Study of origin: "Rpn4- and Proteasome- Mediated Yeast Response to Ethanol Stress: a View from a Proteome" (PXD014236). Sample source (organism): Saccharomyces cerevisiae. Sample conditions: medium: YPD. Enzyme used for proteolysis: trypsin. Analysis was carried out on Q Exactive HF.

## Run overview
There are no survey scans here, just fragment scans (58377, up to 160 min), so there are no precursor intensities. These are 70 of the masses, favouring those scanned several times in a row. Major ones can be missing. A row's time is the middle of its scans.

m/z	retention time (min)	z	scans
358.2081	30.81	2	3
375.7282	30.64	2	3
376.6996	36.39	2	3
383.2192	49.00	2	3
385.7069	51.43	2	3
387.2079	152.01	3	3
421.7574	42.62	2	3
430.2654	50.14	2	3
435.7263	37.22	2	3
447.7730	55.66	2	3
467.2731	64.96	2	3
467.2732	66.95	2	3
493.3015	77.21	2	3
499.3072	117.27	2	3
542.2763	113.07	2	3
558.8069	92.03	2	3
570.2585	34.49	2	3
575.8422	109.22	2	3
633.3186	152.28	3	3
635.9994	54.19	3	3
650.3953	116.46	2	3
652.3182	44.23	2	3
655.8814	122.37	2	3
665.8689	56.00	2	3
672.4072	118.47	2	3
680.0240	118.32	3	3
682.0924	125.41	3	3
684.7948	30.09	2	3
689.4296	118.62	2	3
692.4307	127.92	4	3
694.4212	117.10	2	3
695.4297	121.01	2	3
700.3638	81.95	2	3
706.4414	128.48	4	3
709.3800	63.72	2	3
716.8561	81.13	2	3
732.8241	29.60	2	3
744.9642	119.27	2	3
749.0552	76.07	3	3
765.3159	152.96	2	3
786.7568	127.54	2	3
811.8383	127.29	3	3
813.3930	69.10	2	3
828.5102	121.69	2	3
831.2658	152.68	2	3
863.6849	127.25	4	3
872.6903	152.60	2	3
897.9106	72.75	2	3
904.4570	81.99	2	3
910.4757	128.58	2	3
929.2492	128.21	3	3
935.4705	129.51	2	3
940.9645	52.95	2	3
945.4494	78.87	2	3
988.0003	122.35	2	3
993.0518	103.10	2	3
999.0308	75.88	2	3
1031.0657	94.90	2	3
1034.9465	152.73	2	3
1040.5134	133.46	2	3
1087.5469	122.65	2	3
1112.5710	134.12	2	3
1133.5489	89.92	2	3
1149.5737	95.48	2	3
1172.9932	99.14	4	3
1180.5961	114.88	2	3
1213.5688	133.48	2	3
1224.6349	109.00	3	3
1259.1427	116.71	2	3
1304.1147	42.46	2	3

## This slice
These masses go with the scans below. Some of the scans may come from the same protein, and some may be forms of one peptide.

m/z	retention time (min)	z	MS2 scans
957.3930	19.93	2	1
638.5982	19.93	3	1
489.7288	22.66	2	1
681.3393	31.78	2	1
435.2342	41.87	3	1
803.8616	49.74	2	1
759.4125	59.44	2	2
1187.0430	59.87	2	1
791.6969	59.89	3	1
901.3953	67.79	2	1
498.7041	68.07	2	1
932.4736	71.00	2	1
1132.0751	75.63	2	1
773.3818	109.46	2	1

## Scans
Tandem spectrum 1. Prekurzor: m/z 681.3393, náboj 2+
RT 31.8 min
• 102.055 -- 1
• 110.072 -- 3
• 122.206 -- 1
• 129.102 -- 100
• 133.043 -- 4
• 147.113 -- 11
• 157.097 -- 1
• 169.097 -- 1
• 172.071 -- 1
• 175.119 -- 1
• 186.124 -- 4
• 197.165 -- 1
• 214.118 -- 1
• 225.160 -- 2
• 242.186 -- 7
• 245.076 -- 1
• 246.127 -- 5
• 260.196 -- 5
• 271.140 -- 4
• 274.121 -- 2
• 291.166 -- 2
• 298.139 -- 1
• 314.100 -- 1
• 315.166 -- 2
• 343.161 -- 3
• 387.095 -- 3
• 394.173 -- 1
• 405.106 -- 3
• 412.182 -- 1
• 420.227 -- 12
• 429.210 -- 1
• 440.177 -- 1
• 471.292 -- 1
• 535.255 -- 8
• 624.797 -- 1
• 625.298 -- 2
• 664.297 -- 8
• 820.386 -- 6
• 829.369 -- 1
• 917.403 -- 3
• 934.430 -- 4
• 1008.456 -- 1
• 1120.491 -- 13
Assignments:
* 147.113 = y1
* 260.196 = y2
* 420.227 = y3
* 535.255 = y4
* 664.297 = y5
* 820.386 = y7
* 934.430 = y8
* 1120.491 = y10
* 624.797 = y11 2+
* 242.186 = b2
* 129.102 = y1-H2O
* 917.403 = y8-NH3
* 225.160 = b2-NH3
* 271.140 = int. NGV
* 315.166 = int. KGE
* 387.095 = int. EDC[Carbamidomethyl]-H2O
* 405.106 = int. EDC[Carbamidomethyl]
* 429.210 = int. KGEN
* 102.055 = E immonium
* 133.043 = C(cam) immonium
Proposed sequence: LKGENGVEDC[Carbamidomethyl]LK
Confidence in the match: 0.99

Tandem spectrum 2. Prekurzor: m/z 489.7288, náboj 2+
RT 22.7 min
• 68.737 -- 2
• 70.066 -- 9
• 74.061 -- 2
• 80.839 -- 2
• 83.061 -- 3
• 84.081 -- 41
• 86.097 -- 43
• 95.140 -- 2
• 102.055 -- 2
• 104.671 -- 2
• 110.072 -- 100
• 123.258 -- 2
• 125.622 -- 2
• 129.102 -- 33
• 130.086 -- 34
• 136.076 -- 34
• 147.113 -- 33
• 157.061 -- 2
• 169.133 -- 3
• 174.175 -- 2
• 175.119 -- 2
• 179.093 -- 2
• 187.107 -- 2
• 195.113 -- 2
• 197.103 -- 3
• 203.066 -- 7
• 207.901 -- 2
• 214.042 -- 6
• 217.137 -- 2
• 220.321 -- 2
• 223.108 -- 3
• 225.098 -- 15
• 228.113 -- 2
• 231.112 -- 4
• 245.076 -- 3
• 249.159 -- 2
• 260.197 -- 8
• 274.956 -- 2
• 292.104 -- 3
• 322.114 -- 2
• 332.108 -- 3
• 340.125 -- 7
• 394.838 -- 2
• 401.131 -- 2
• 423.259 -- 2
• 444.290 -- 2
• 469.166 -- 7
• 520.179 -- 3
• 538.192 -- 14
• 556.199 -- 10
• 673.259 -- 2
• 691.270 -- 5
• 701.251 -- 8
Assignments:
* 147.113 = y1
* 260.197 = y2
* 423.259 = y3
* 225.098 = b2
* 340.125 = b3
* 469.166 = b4
* 556.199 = b5
* 129.102 = y1-H2O
* 130.086 = y1-NH3
* 322.114 = b3-H2O
* 538.192 = b5-H2O
* 701.251 = b6-H2O
* 197.103 = a2
* 203.066 = int. SD
* 245.076 = int. DE
* 332.108 = int. SDE
* 84.081 = K-NH3 immonium
* 86.097 = L/I immonium
* 102.055 = E immonium
* 110.072 = H immonium
* 136.076 = Y immonium
Proposed sequence: HSDESYLK
Confidence in the match: 0.99

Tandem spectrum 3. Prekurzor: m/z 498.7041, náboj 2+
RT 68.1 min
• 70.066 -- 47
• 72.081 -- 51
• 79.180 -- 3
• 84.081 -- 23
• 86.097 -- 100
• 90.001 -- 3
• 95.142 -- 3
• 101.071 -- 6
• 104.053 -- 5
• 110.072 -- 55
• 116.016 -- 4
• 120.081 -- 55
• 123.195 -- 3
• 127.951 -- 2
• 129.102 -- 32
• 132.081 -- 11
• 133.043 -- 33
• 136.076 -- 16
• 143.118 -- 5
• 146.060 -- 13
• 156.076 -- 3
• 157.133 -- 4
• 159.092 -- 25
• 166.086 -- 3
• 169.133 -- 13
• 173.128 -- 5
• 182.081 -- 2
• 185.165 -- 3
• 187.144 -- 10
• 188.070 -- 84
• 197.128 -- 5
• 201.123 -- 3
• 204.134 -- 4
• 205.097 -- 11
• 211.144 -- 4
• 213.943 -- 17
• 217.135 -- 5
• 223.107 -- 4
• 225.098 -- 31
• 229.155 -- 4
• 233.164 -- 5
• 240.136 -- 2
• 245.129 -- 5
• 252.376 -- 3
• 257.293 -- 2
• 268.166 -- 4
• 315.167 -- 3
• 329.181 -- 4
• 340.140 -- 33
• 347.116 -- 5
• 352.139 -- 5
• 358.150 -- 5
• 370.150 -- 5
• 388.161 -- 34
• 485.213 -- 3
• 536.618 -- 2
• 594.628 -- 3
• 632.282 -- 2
Assignments:
* 205.097 = y1
* 225.098 = b2
* 388.161 = b3
* 485.213 = b4
* 632.282 = b5
* 347.116 = y2-H2O
* 370.150 = b3-H2O
* 70.066 = P immonium
* 110.072 = H immonium
* 120.081 = F immonium
* 133.043 = C(cam) immonium
* 136.076 = Y immonium
* 159.092 = W immonium
Proposed sequence: HSYPFC[Carbamidomethyl]W
Confidence in the match: 0.70

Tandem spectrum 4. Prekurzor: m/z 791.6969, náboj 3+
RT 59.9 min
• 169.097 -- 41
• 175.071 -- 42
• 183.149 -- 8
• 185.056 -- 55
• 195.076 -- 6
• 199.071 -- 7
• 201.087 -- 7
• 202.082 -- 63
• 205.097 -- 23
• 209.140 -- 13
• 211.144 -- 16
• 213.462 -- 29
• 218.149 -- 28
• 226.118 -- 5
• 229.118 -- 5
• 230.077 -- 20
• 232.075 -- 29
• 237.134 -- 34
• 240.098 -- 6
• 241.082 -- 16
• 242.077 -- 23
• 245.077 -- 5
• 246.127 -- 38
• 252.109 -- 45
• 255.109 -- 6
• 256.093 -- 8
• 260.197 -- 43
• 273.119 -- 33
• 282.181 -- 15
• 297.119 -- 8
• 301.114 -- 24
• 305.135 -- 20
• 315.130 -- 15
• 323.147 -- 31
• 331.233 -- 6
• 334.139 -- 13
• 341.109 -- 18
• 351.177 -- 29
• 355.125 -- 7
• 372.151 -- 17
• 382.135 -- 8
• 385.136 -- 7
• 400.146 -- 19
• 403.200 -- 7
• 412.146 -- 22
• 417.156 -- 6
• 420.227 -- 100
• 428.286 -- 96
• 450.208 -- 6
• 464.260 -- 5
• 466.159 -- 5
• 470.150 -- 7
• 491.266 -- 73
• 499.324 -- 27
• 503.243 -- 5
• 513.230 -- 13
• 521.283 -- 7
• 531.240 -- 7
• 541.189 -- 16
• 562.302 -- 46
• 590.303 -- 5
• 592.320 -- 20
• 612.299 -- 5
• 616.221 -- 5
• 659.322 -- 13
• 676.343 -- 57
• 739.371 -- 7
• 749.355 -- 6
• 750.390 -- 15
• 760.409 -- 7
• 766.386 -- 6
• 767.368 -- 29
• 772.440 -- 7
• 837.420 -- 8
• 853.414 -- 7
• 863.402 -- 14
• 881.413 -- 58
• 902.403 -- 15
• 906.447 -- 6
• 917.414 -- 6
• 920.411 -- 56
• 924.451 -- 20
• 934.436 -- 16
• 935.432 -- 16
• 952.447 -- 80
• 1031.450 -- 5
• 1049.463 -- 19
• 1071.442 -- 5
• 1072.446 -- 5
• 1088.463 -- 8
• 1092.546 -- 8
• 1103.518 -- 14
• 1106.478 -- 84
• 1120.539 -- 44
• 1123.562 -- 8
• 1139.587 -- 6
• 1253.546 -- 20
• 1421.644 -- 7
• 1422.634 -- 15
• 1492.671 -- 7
Assignments:
* 260.197 = y2
* 420.227 = y3
* 491.266 = y4
* 562.302 = y5
* 676.343 = y6
* 920.411 = y8
* 1049.463 = y9
* 1106.478 = y10
* 1253.546 = y11
* 1421.644 = y13
* 1492.671 = y14
* 531.240 = b6
* 767.368 = b8
* 881.413 = b9
* 952.447 = b10
* 1120.539 = b12
* 403.200 = y3-NH3
* 659.322 = y6-NH3
* 902.403 = y8-H2O
* 1031.450 = y9-H2O
* 1088.463 = y10-H2O
* 185.056 = b2-H2O
* 242.077 = b3-H2O
* 400.146 = b5-H2O
* 513.230 = b6-H2O
* 612.299 = b7-H2O
* 749.355 = b8-H2O
* 863.402 = b9-H2O
* 934.436 = b10-H2O
* 1103.518 = b12-NH3
* 175.071 = a2
* 503.243 = a6
* 739.371 = a8
* 853.414 = a9
* 924.451 = a10
* 1092.546 = a12
* 169.097 = int. AP
* 202.082 = int. DN-CO
* 205.097 = int. FG
* 209.140 = int. VH-CO
* 230.077 = int. DN
* 232.075 = int. AC[Carbamidomethyl]
* 237.134 = int. VH
* 245.077 = int. ED
* 252.109 = int. HN
* 301.114 = int. DNA
* 323.147 = int. HNA
* 334.139 = int. FGE
* 351.177 = int. VHN
* 372.151 = int. DNAA
* 417.156 = int. NAAC[Carbamidomethyl]
* 464.260 = int. IVHN
* 935.432 = b10-H2O iso1
Proposed sequence: DSGTGIVHNAPAFGEEDNAAC[Carbamidomethyl]LK
Confidence in the match: 0.99

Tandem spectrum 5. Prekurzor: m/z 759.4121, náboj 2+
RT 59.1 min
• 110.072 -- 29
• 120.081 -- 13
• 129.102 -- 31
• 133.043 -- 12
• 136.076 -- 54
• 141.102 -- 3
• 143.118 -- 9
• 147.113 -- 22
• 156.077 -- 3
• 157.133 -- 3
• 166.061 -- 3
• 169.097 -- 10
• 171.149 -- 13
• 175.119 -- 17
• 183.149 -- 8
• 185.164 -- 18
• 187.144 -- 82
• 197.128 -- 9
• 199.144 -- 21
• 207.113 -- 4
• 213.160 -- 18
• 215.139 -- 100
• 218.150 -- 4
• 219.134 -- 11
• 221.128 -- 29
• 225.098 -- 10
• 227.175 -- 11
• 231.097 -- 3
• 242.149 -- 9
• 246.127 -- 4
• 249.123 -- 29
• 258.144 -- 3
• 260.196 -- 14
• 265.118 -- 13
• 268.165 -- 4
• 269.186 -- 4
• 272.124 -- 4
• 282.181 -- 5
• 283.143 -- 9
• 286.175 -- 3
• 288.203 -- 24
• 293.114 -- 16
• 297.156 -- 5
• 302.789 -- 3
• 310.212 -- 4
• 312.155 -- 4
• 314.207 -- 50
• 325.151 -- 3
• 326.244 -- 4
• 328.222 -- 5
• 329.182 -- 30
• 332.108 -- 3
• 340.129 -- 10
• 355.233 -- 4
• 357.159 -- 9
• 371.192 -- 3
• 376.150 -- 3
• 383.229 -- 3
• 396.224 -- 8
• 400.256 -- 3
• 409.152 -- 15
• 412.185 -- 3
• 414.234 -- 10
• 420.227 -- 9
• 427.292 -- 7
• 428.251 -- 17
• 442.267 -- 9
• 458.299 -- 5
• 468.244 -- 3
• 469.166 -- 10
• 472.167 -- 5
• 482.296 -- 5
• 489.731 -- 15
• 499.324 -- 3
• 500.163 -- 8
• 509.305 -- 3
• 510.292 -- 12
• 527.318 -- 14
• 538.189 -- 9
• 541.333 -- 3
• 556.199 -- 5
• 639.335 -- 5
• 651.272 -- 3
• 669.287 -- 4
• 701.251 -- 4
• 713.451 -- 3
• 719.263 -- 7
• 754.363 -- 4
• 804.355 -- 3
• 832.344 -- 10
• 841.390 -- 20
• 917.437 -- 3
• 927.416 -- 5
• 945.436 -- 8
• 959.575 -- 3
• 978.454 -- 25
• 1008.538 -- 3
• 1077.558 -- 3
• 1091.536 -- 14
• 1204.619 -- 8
Against scan 2, the neutral mass is about 539.37 Da heavier. Shared peaks include scan 2's y1 and y2. Shifted by that mass: that scan's b4 to 1008.538 (b9 here).
Assignments:
* 147.113 = y1
* 260.196 = y2
* 510.292 = y4
* 639.335 = y5
* 754.363 = y6
* 841.390 = y7
* 978.454 = y8
* 489.731 = y8 2+
* 1091.536 = y9
* 1204.619 = y10
* 215.139 = b2
* 314.207 = b3
* 427.292 = b4
* 1008.538 = b9
* 129.102 = y1-H2O
* 197.128 = b2-H2O
* 1077.558 = b10-H2O
* 187.144 = a2
* 185.164 = int. LV-CO
* 213.160 = int. LV
* 225.098 = int. HS
* 227.175 = int. IL
* 326.244 = int. LVI
* 332.108 = int. SDE
* 469.166 = int. HSDE
* 110.072 = H immonium
* 136.076 = Y immonium
Proposed sequence: TLVILHSDESYLK
Confidence in the match: 0.99

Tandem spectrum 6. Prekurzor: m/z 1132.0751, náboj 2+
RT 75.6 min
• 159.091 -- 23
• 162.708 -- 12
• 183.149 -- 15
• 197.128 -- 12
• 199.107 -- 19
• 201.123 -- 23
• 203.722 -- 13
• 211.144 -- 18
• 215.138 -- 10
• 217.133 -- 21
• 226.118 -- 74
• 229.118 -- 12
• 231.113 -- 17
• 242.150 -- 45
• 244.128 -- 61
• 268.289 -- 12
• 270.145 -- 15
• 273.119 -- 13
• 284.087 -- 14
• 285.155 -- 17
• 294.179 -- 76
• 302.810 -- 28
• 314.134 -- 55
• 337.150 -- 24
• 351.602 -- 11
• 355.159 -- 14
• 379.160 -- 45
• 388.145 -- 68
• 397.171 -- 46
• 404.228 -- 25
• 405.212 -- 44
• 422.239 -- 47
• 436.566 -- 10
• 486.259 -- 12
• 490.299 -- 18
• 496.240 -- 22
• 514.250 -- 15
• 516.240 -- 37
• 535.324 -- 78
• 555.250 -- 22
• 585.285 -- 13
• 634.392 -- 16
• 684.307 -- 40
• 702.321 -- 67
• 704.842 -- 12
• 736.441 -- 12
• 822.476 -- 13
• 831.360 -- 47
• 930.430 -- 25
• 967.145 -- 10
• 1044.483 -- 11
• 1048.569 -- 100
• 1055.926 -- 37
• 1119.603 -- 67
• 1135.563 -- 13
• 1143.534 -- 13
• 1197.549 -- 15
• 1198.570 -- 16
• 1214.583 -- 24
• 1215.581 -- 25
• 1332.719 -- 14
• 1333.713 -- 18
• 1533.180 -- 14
Assignments: nothing assigned
Proposed sequence: unidentified

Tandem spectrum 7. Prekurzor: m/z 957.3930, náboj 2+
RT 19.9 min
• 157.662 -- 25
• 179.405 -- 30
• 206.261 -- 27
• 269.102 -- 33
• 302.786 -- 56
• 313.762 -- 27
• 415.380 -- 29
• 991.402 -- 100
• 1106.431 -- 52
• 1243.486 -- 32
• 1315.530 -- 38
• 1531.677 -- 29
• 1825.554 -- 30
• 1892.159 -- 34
Assignments:
* 991.402 = y8
* 1106.431 = y9
* 1243.486 = y10
Proposed sequence: QNEVEAHDEEDNNSQR
Confidence in the match: 0.60

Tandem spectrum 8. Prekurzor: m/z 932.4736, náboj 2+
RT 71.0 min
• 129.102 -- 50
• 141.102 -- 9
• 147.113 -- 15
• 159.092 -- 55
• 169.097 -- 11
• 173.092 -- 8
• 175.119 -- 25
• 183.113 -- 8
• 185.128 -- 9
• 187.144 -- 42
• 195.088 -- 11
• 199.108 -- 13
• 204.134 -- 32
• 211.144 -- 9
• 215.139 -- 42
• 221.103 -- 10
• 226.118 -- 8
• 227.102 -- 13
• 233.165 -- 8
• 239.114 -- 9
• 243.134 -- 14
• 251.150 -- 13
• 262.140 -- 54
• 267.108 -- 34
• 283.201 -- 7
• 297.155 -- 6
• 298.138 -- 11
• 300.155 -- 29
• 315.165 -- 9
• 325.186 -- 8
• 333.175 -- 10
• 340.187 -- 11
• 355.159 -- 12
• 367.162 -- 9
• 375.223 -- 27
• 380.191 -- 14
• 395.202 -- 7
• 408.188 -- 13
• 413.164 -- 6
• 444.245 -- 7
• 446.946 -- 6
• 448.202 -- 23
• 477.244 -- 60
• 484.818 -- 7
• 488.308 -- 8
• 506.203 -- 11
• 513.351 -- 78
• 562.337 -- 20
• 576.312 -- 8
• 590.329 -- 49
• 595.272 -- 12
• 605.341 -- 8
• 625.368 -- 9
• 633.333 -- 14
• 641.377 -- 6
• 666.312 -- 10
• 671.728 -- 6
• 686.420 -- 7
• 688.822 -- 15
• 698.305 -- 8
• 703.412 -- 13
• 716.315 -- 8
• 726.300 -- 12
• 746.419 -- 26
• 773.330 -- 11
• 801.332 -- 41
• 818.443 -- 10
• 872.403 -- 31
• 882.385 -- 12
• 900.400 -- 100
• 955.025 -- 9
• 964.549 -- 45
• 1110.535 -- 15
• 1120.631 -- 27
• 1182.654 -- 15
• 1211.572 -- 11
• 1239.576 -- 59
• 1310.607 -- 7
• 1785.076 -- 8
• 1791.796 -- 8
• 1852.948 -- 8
Assignments:
* 147.113 = y1
* 262.140 = y2
* 375.223 = y3
* 488.308 = y4
* 625.368 = y5
* 964.549 = y8
* 1120.631 = y10
* 506.203 = b4
* 801.332 = b7
* 900.400 = b8
* 1110.535 = b10
* 1239.576 = b11
* 688.822 = b12 2+
* 129.102 = y1-H2O
* 726.300 = b6-H2O
* 882.385 = b8-H2O
* 773.330 = a7
* 872.403 = a8
* 340.187 = int. PIE
* 380.191 = int. IEH
* 395.202 = int. THGV
* 477.244 = int. PIEH
* 590.329 = int. PIEHI
* 703.412 = int. PIEHII
* 159.092 = W immonium
Proposed sequence: FGWDTHGVPIEHIIDK
Confidence in the match: 0.99

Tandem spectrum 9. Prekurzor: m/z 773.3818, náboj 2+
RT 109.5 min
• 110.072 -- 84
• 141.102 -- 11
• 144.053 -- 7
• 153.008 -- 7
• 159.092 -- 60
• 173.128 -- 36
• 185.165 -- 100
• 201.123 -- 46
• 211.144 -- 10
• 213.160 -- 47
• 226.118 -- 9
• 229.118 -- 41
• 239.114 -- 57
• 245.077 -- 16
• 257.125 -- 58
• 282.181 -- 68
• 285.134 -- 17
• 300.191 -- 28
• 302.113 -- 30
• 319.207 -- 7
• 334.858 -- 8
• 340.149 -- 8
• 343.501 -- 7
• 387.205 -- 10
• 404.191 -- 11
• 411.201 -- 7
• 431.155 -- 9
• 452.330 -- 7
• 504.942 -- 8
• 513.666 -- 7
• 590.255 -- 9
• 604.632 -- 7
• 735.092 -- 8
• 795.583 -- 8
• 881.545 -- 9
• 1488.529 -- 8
Assignments:
* 257.125 = y2
* 404.191 = y3
* 590.255 = y5
* 213.160 = b2
* 300.191 = b3
* 239.114 = y2-H2O
* 282.181 = b3-H2O
* 185.165 = a2
* 173.128 = int. LS-CO
* 201.123 = int. LS
* 229.118 = int. ID
* 245.077 = int. DE
* 285.134 = int. FH
* 302.113 = int. WD
* 387.205 = int. SLW
* 431.155 = int. WDE
* 110.072 = H immonium
* 159.092 = W immonium
Proposed sequence: VLSLWDEIDAFHT
Confidence in the match: 0.85

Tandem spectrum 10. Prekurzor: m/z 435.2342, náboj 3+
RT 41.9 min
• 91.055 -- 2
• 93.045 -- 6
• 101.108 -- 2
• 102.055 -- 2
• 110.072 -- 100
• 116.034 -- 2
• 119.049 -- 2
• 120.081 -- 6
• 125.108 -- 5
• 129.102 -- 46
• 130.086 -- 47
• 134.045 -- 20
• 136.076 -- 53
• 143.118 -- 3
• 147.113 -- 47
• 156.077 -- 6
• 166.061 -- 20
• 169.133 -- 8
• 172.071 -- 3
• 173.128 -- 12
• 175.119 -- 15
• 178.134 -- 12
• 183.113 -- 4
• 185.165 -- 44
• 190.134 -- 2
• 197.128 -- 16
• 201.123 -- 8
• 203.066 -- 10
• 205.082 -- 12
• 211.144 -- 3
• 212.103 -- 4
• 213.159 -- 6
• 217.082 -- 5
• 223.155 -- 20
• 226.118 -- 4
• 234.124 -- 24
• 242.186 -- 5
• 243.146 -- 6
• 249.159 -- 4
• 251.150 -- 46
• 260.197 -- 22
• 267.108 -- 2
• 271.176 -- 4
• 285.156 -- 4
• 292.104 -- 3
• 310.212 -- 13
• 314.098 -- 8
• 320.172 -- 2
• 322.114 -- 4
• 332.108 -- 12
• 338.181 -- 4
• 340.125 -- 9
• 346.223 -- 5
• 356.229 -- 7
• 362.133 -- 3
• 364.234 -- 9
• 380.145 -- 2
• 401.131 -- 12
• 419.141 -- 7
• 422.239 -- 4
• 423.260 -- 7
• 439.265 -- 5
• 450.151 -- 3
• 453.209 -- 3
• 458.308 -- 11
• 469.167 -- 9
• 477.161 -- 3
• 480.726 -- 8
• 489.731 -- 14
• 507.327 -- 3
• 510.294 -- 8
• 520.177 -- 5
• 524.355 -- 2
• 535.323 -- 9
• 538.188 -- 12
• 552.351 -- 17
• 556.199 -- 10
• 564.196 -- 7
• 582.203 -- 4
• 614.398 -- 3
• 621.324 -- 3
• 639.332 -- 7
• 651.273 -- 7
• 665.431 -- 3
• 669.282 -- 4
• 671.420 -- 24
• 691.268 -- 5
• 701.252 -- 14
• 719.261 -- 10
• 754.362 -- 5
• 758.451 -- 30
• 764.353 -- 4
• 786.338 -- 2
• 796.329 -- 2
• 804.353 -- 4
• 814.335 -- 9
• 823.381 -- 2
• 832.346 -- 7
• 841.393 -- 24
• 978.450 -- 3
Compared with scan 5, this peptide measures about 214.13 Da lighter. Shared peaks include that scan's y1, y2, y4, y5, y6, y7, y8 and y8 2+. Shifted by that mass: scan 5's b4 to 213.159 (b2 here).
Assignments:
* 147.113 = y1
* 260.197 = y2
* 423.260 = y3
* 510.294 = y4
* 639.332 = y5
* 320.172 = y5 2+
* 754.362 = y6
* 841.393 = y7
* 978.450 = y8
* 489.731 = y8 2+
* 213.159 = b2
* 129.102 = y1-H2O
* 130.086 = y1-NH3
* 242.186 = y2-H2O
* 621.324 = y5-H2O
* 823.381 = y7-H2O
* 480.726 = y8-H2O 2+
* 185.165 = a2
* 314.098 = int. SDE-H2O
* 322.114 = int. HSD-H2O
* 332.108 = int. SDE
* 338.181 = int. LHS
* 340.125 = int. HSD
* 362.133 = int. ESY-H2O
* 364.234 = int. ILH
* 380.145 = int. ESY
* 419.141 = int. SDES
* 453.209 = int. LHSD
* 469.167 = int. HSDE
* 101.108 = K immonium
* 102.055 = E immonium
* 110.072 = H immonium
* 136.076 = Y immonium
Proposed sequence: VILHSDESYLK
Confidence in the match: 0.99

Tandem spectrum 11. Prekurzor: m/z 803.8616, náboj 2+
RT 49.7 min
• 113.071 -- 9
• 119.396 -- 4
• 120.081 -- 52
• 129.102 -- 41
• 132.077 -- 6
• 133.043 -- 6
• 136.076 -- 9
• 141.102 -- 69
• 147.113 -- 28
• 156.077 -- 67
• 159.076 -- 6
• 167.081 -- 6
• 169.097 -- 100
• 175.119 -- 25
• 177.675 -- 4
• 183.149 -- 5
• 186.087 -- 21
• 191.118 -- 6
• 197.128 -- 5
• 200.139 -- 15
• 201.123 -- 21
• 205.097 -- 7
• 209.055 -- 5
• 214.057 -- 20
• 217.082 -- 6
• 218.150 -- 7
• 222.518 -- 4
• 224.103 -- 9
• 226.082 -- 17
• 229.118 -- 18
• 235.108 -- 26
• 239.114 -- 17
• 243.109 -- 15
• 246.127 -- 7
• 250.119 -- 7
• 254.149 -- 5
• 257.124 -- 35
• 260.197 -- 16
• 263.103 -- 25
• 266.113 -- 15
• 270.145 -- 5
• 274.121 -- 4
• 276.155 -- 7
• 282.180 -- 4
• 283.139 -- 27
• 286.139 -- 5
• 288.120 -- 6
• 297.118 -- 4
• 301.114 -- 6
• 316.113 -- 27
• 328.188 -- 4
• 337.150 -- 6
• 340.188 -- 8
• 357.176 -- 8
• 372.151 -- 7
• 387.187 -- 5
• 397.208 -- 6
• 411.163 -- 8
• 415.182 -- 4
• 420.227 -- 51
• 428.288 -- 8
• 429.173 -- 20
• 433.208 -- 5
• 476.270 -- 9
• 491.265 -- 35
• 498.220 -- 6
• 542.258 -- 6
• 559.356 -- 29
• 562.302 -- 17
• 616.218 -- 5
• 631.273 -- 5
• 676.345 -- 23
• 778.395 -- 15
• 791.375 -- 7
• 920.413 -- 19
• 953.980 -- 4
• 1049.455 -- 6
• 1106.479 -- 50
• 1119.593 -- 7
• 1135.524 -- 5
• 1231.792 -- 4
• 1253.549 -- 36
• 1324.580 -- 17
Compared with scan 4, this peptide measures about 766.36 Da lighter. The peaks in common include scan 4's y3, y4, y5, y6, y8, y9, y10 and y11. Shifted by that mass: that scan's b10 to 186.087 (b2 here).
Assignments:
* 147.113 = y1
* 260.197 = y2
* 420.227 = y3
* 491.265 = y4
* 562.302 = y5
* 676.345 = y6
* 791.375 = y7
* 920.413 = y8
* 1049.455 = y9
* 1106.479 = y10
* 1253.549 = y11
* 1324.580 = y12
* 186.087 = b2
* 283.139 = b3
* 129.102 = y1-H2O
* 387.187 = y7-H2O 2+
* 266.113 = b3-NH3
* 337.150 = b4-NH3
* 257.124 = int. NAA
* 301.114 = int. DNA
* 316.113 = int. GEE
* 372.151 = int. DNAA
* 631.273 = int. PAFGEE
* 120.081 = F immonium
* 133.043 = C(cam) immonium
Proposed sequence: NAPAFGEEDNAAC[Carbamidomethyl]LK
Confidence in the match: 0.99

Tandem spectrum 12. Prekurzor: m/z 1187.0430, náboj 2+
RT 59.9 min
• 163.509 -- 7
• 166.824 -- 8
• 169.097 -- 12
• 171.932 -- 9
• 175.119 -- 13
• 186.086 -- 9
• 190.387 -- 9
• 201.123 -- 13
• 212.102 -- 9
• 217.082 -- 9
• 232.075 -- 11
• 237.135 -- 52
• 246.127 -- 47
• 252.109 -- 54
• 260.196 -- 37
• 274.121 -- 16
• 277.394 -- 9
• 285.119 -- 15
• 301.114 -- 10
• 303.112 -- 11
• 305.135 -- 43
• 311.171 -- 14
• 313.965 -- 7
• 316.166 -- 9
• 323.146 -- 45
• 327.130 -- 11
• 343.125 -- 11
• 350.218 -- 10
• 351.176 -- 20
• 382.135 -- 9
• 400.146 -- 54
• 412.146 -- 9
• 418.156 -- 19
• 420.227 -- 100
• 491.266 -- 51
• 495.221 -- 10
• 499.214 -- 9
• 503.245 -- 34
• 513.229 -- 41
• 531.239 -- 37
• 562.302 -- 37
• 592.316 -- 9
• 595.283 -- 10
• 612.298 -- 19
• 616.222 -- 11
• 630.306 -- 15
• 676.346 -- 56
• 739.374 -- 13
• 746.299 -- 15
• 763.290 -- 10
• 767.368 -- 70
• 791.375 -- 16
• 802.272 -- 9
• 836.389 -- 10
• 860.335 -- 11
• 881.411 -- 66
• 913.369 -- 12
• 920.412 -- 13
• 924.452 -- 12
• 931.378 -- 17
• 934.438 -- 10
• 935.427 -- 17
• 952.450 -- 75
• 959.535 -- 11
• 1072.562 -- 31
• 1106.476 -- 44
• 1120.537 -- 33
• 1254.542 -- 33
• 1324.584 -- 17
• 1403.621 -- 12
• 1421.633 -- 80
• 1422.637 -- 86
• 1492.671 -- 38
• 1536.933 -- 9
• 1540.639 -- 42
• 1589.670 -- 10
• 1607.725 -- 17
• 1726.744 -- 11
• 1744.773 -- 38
Same neutral mass as scan 4, at another charge and at about the same time. The peaks in common include scan 4's y3, y4, y5, y6, y8, y10, y13 and y14.
Assignments:
* 260.196 = y2
* 420.227 = y3
* 491.266 = y4
* 562.302 = y5
* 676.346 = y6
* 791.375 = y7
* 920.412 = y8
* 1106.476 = y10
* 1324.584 = y12
* 1421.633 = y13
* 1492.671 = y14
* 418.156 = b5
* 531.239 = b6
* 630.306 = b7
* 767.368 = b8
* 881.411 = b9
* 952.450 = b10
* 1120.537 = b12
* 1403.621 = y13-H2O
* 1726.744 = y16-NH3
* 343.125 = b4-H2O
* 400.146 = b5-H2O
* 513.229 = b6-H2O
* 612.298 = b7-H2O
* 934.438 = b10-H2O
* 935.427 = b10-NH3
* 503.245 = a6
* 739.374 = a8
* 924.452 = a10
* 169.097 = int. AP
* 186.086 = int. NA
* 232.075 = int. AC[Carbamidomethyl]
* 237.135 = int. VH
* 246.127 = int. C[Carbamidomethyl]L-CO
* 252.109 = int. HN
* 274.121 = int. C[Carbamidomethyl]L
* 301.114 = int. DNA
* 303.112 = int. AAC[Carbamidomethyl]
* 316.166 = int. PAF
* 323.146 = int. HNA
* 350.218 = int. IVH
* 351.176 = int. VHN
* 1422.637 = y13 iso1
Proposed sequence: DSGTGIVHNAPAFGEEDNAAC[Carbamidomethyl]LK
Confidence in the match: 0.99

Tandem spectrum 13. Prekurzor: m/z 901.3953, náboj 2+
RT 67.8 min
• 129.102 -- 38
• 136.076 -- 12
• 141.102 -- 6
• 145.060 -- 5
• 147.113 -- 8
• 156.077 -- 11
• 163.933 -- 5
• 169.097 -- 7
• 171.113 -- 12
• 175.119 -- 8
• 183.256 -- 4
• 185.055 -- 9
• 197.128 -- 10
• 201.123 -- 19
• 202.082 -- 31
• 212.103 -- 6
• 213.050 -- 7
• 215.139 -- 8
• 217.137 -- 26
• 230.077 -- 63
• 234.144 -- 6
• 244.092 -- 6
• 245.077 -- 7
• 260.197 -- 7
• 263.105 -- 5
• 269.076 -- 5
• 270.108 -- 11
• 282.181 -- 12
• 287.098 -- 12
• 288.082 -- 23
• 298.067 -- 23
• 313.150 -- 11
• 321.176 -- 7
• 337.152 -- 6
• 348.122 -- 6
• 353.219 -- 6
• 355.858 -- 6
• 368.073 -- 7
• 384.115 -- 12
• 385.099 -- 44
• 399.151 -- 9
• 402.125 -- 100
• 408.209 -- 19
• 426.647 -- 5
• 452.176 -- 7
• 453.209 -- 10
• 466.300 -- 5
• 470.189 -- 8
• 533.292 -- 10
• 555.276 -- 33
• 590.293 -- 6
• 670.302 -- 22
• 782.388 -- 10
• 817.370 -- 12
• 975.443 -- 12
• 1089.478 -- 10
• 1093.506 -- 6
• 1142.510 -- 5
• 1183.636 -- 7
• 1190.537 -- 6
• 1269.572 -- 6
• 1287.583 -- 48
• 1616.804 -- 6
Assignments:
* 147.113 = y1
* 234.144 = y2
* 321.176 = y3
* 408.209 = y4
* 555.276 = y5
* 670.302 = y6
* 817.370 = y7
* 975.443 = y9
* 1089.478 = y10
* 1190.537 = y11
* 1287.583 = y12
* 230.077 = b2
* 287.098 = b3
* 402.125 = b4
* 129.102 = y1-H2O
* 1269.572 = y12-H2O
* 213.050 = b2-NH3
* 384.115 = b4-H2O
* 385.099 = b4-NH3
* 202.082 = a2
* 288.082 = int. DGD
* 313.150 = int. PTN
Proposed sequence: NDGDIPTNSAFDFSSSK
Confidence in the match: 0.99

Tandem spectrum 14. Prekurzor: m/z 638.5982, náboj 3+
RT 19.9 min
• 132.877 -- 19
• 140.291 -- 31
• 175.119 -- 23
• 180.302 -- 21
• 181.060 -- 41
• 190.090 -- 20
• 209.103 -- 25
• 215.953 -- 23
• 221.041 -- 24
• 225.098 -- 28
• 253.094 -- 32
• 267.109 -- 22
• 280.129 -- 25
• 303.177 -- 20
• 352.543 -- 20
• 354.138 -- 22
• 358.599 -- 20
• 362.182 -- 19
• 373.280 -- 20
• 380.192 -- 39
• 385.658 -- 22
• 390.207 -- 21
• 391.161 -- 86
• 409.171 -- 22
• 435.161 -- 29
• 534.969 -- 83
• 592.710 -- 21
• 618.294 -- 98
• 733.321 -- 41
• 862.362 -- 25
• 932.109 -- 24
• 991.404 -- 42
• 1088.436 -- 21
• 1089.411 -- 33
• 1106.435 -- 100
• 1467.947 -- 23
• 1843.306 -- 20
Assignments:
* 175.119 = y1
* 303.177 = y2
* 390.207 = y3
* 618.294 = y5
* 733.321 = y6
* 862.362 = y7
* 991.404 = y8
* 1106.435 = y9
* 1089.411 = y9-NH3
* 225.098 = b2-H2O
* 354.138 = b3-H2O
Proposed sequence: QNEVEAHDEEDNNSQR
Confidence in the match: 0.99

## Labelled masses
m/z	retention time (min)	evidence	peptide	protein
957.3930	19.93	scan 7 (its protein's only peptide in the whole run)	QNEVEAHDEEDNNSQR (uncertain)	MHP1, if the peptide is right (rests on one peptide)
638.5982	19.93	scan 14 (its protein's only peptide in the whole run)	QNEVEAHDEEDNNSQR	MHP1 (rests on one peptide)
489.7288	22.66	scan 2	HSDESYLK	ILS1
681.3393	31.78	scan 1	LKGENGVEDC[Carbamidomethyl]LK	ILS1
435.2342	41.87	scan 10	VILHSDESYLK	ILS1
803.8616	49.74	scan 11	NAPAFGEEDNAAC[Carbamidomethyl]LK	ILS1
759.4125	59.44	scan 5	TLVILHSDESYLK	ILS1
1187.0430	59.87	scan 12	DSGTGIVHNAPAFGEEDNAAC[Carbamidomethyl]LK	ILS1
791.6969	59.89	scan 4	DSGTGIVHNAPAFGEEDNAAC[Carbamidomethyl]LK	ILS1
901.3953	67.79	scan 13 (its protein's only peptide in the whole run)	NDGDIPTNSAFDFSSSK	ASG1 (rests on one peptide)
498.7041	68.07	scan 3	HSYPFC[Carbamidomethyl]W (uncertain)	ILS1, if the peptide is right
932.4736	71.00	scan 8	FGWDTHGVPIEHIIDK	ILS1
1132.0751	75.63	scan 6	unassigned	-
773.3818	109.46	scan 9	VLSLWDEIDAFHT	ILS1

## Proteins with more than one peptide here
- Scans 1, 2, 4, 5, 8, 9, 10, 11 and 12: 8 peptides of Isoleucine--tRNA ligase, cytoplasmic (ILS1, P09436). These scans cover residues 17-29, 82-97, 317-339, 742-753 and 851-863 of its 1072 residues. Scan 3 may belong here too.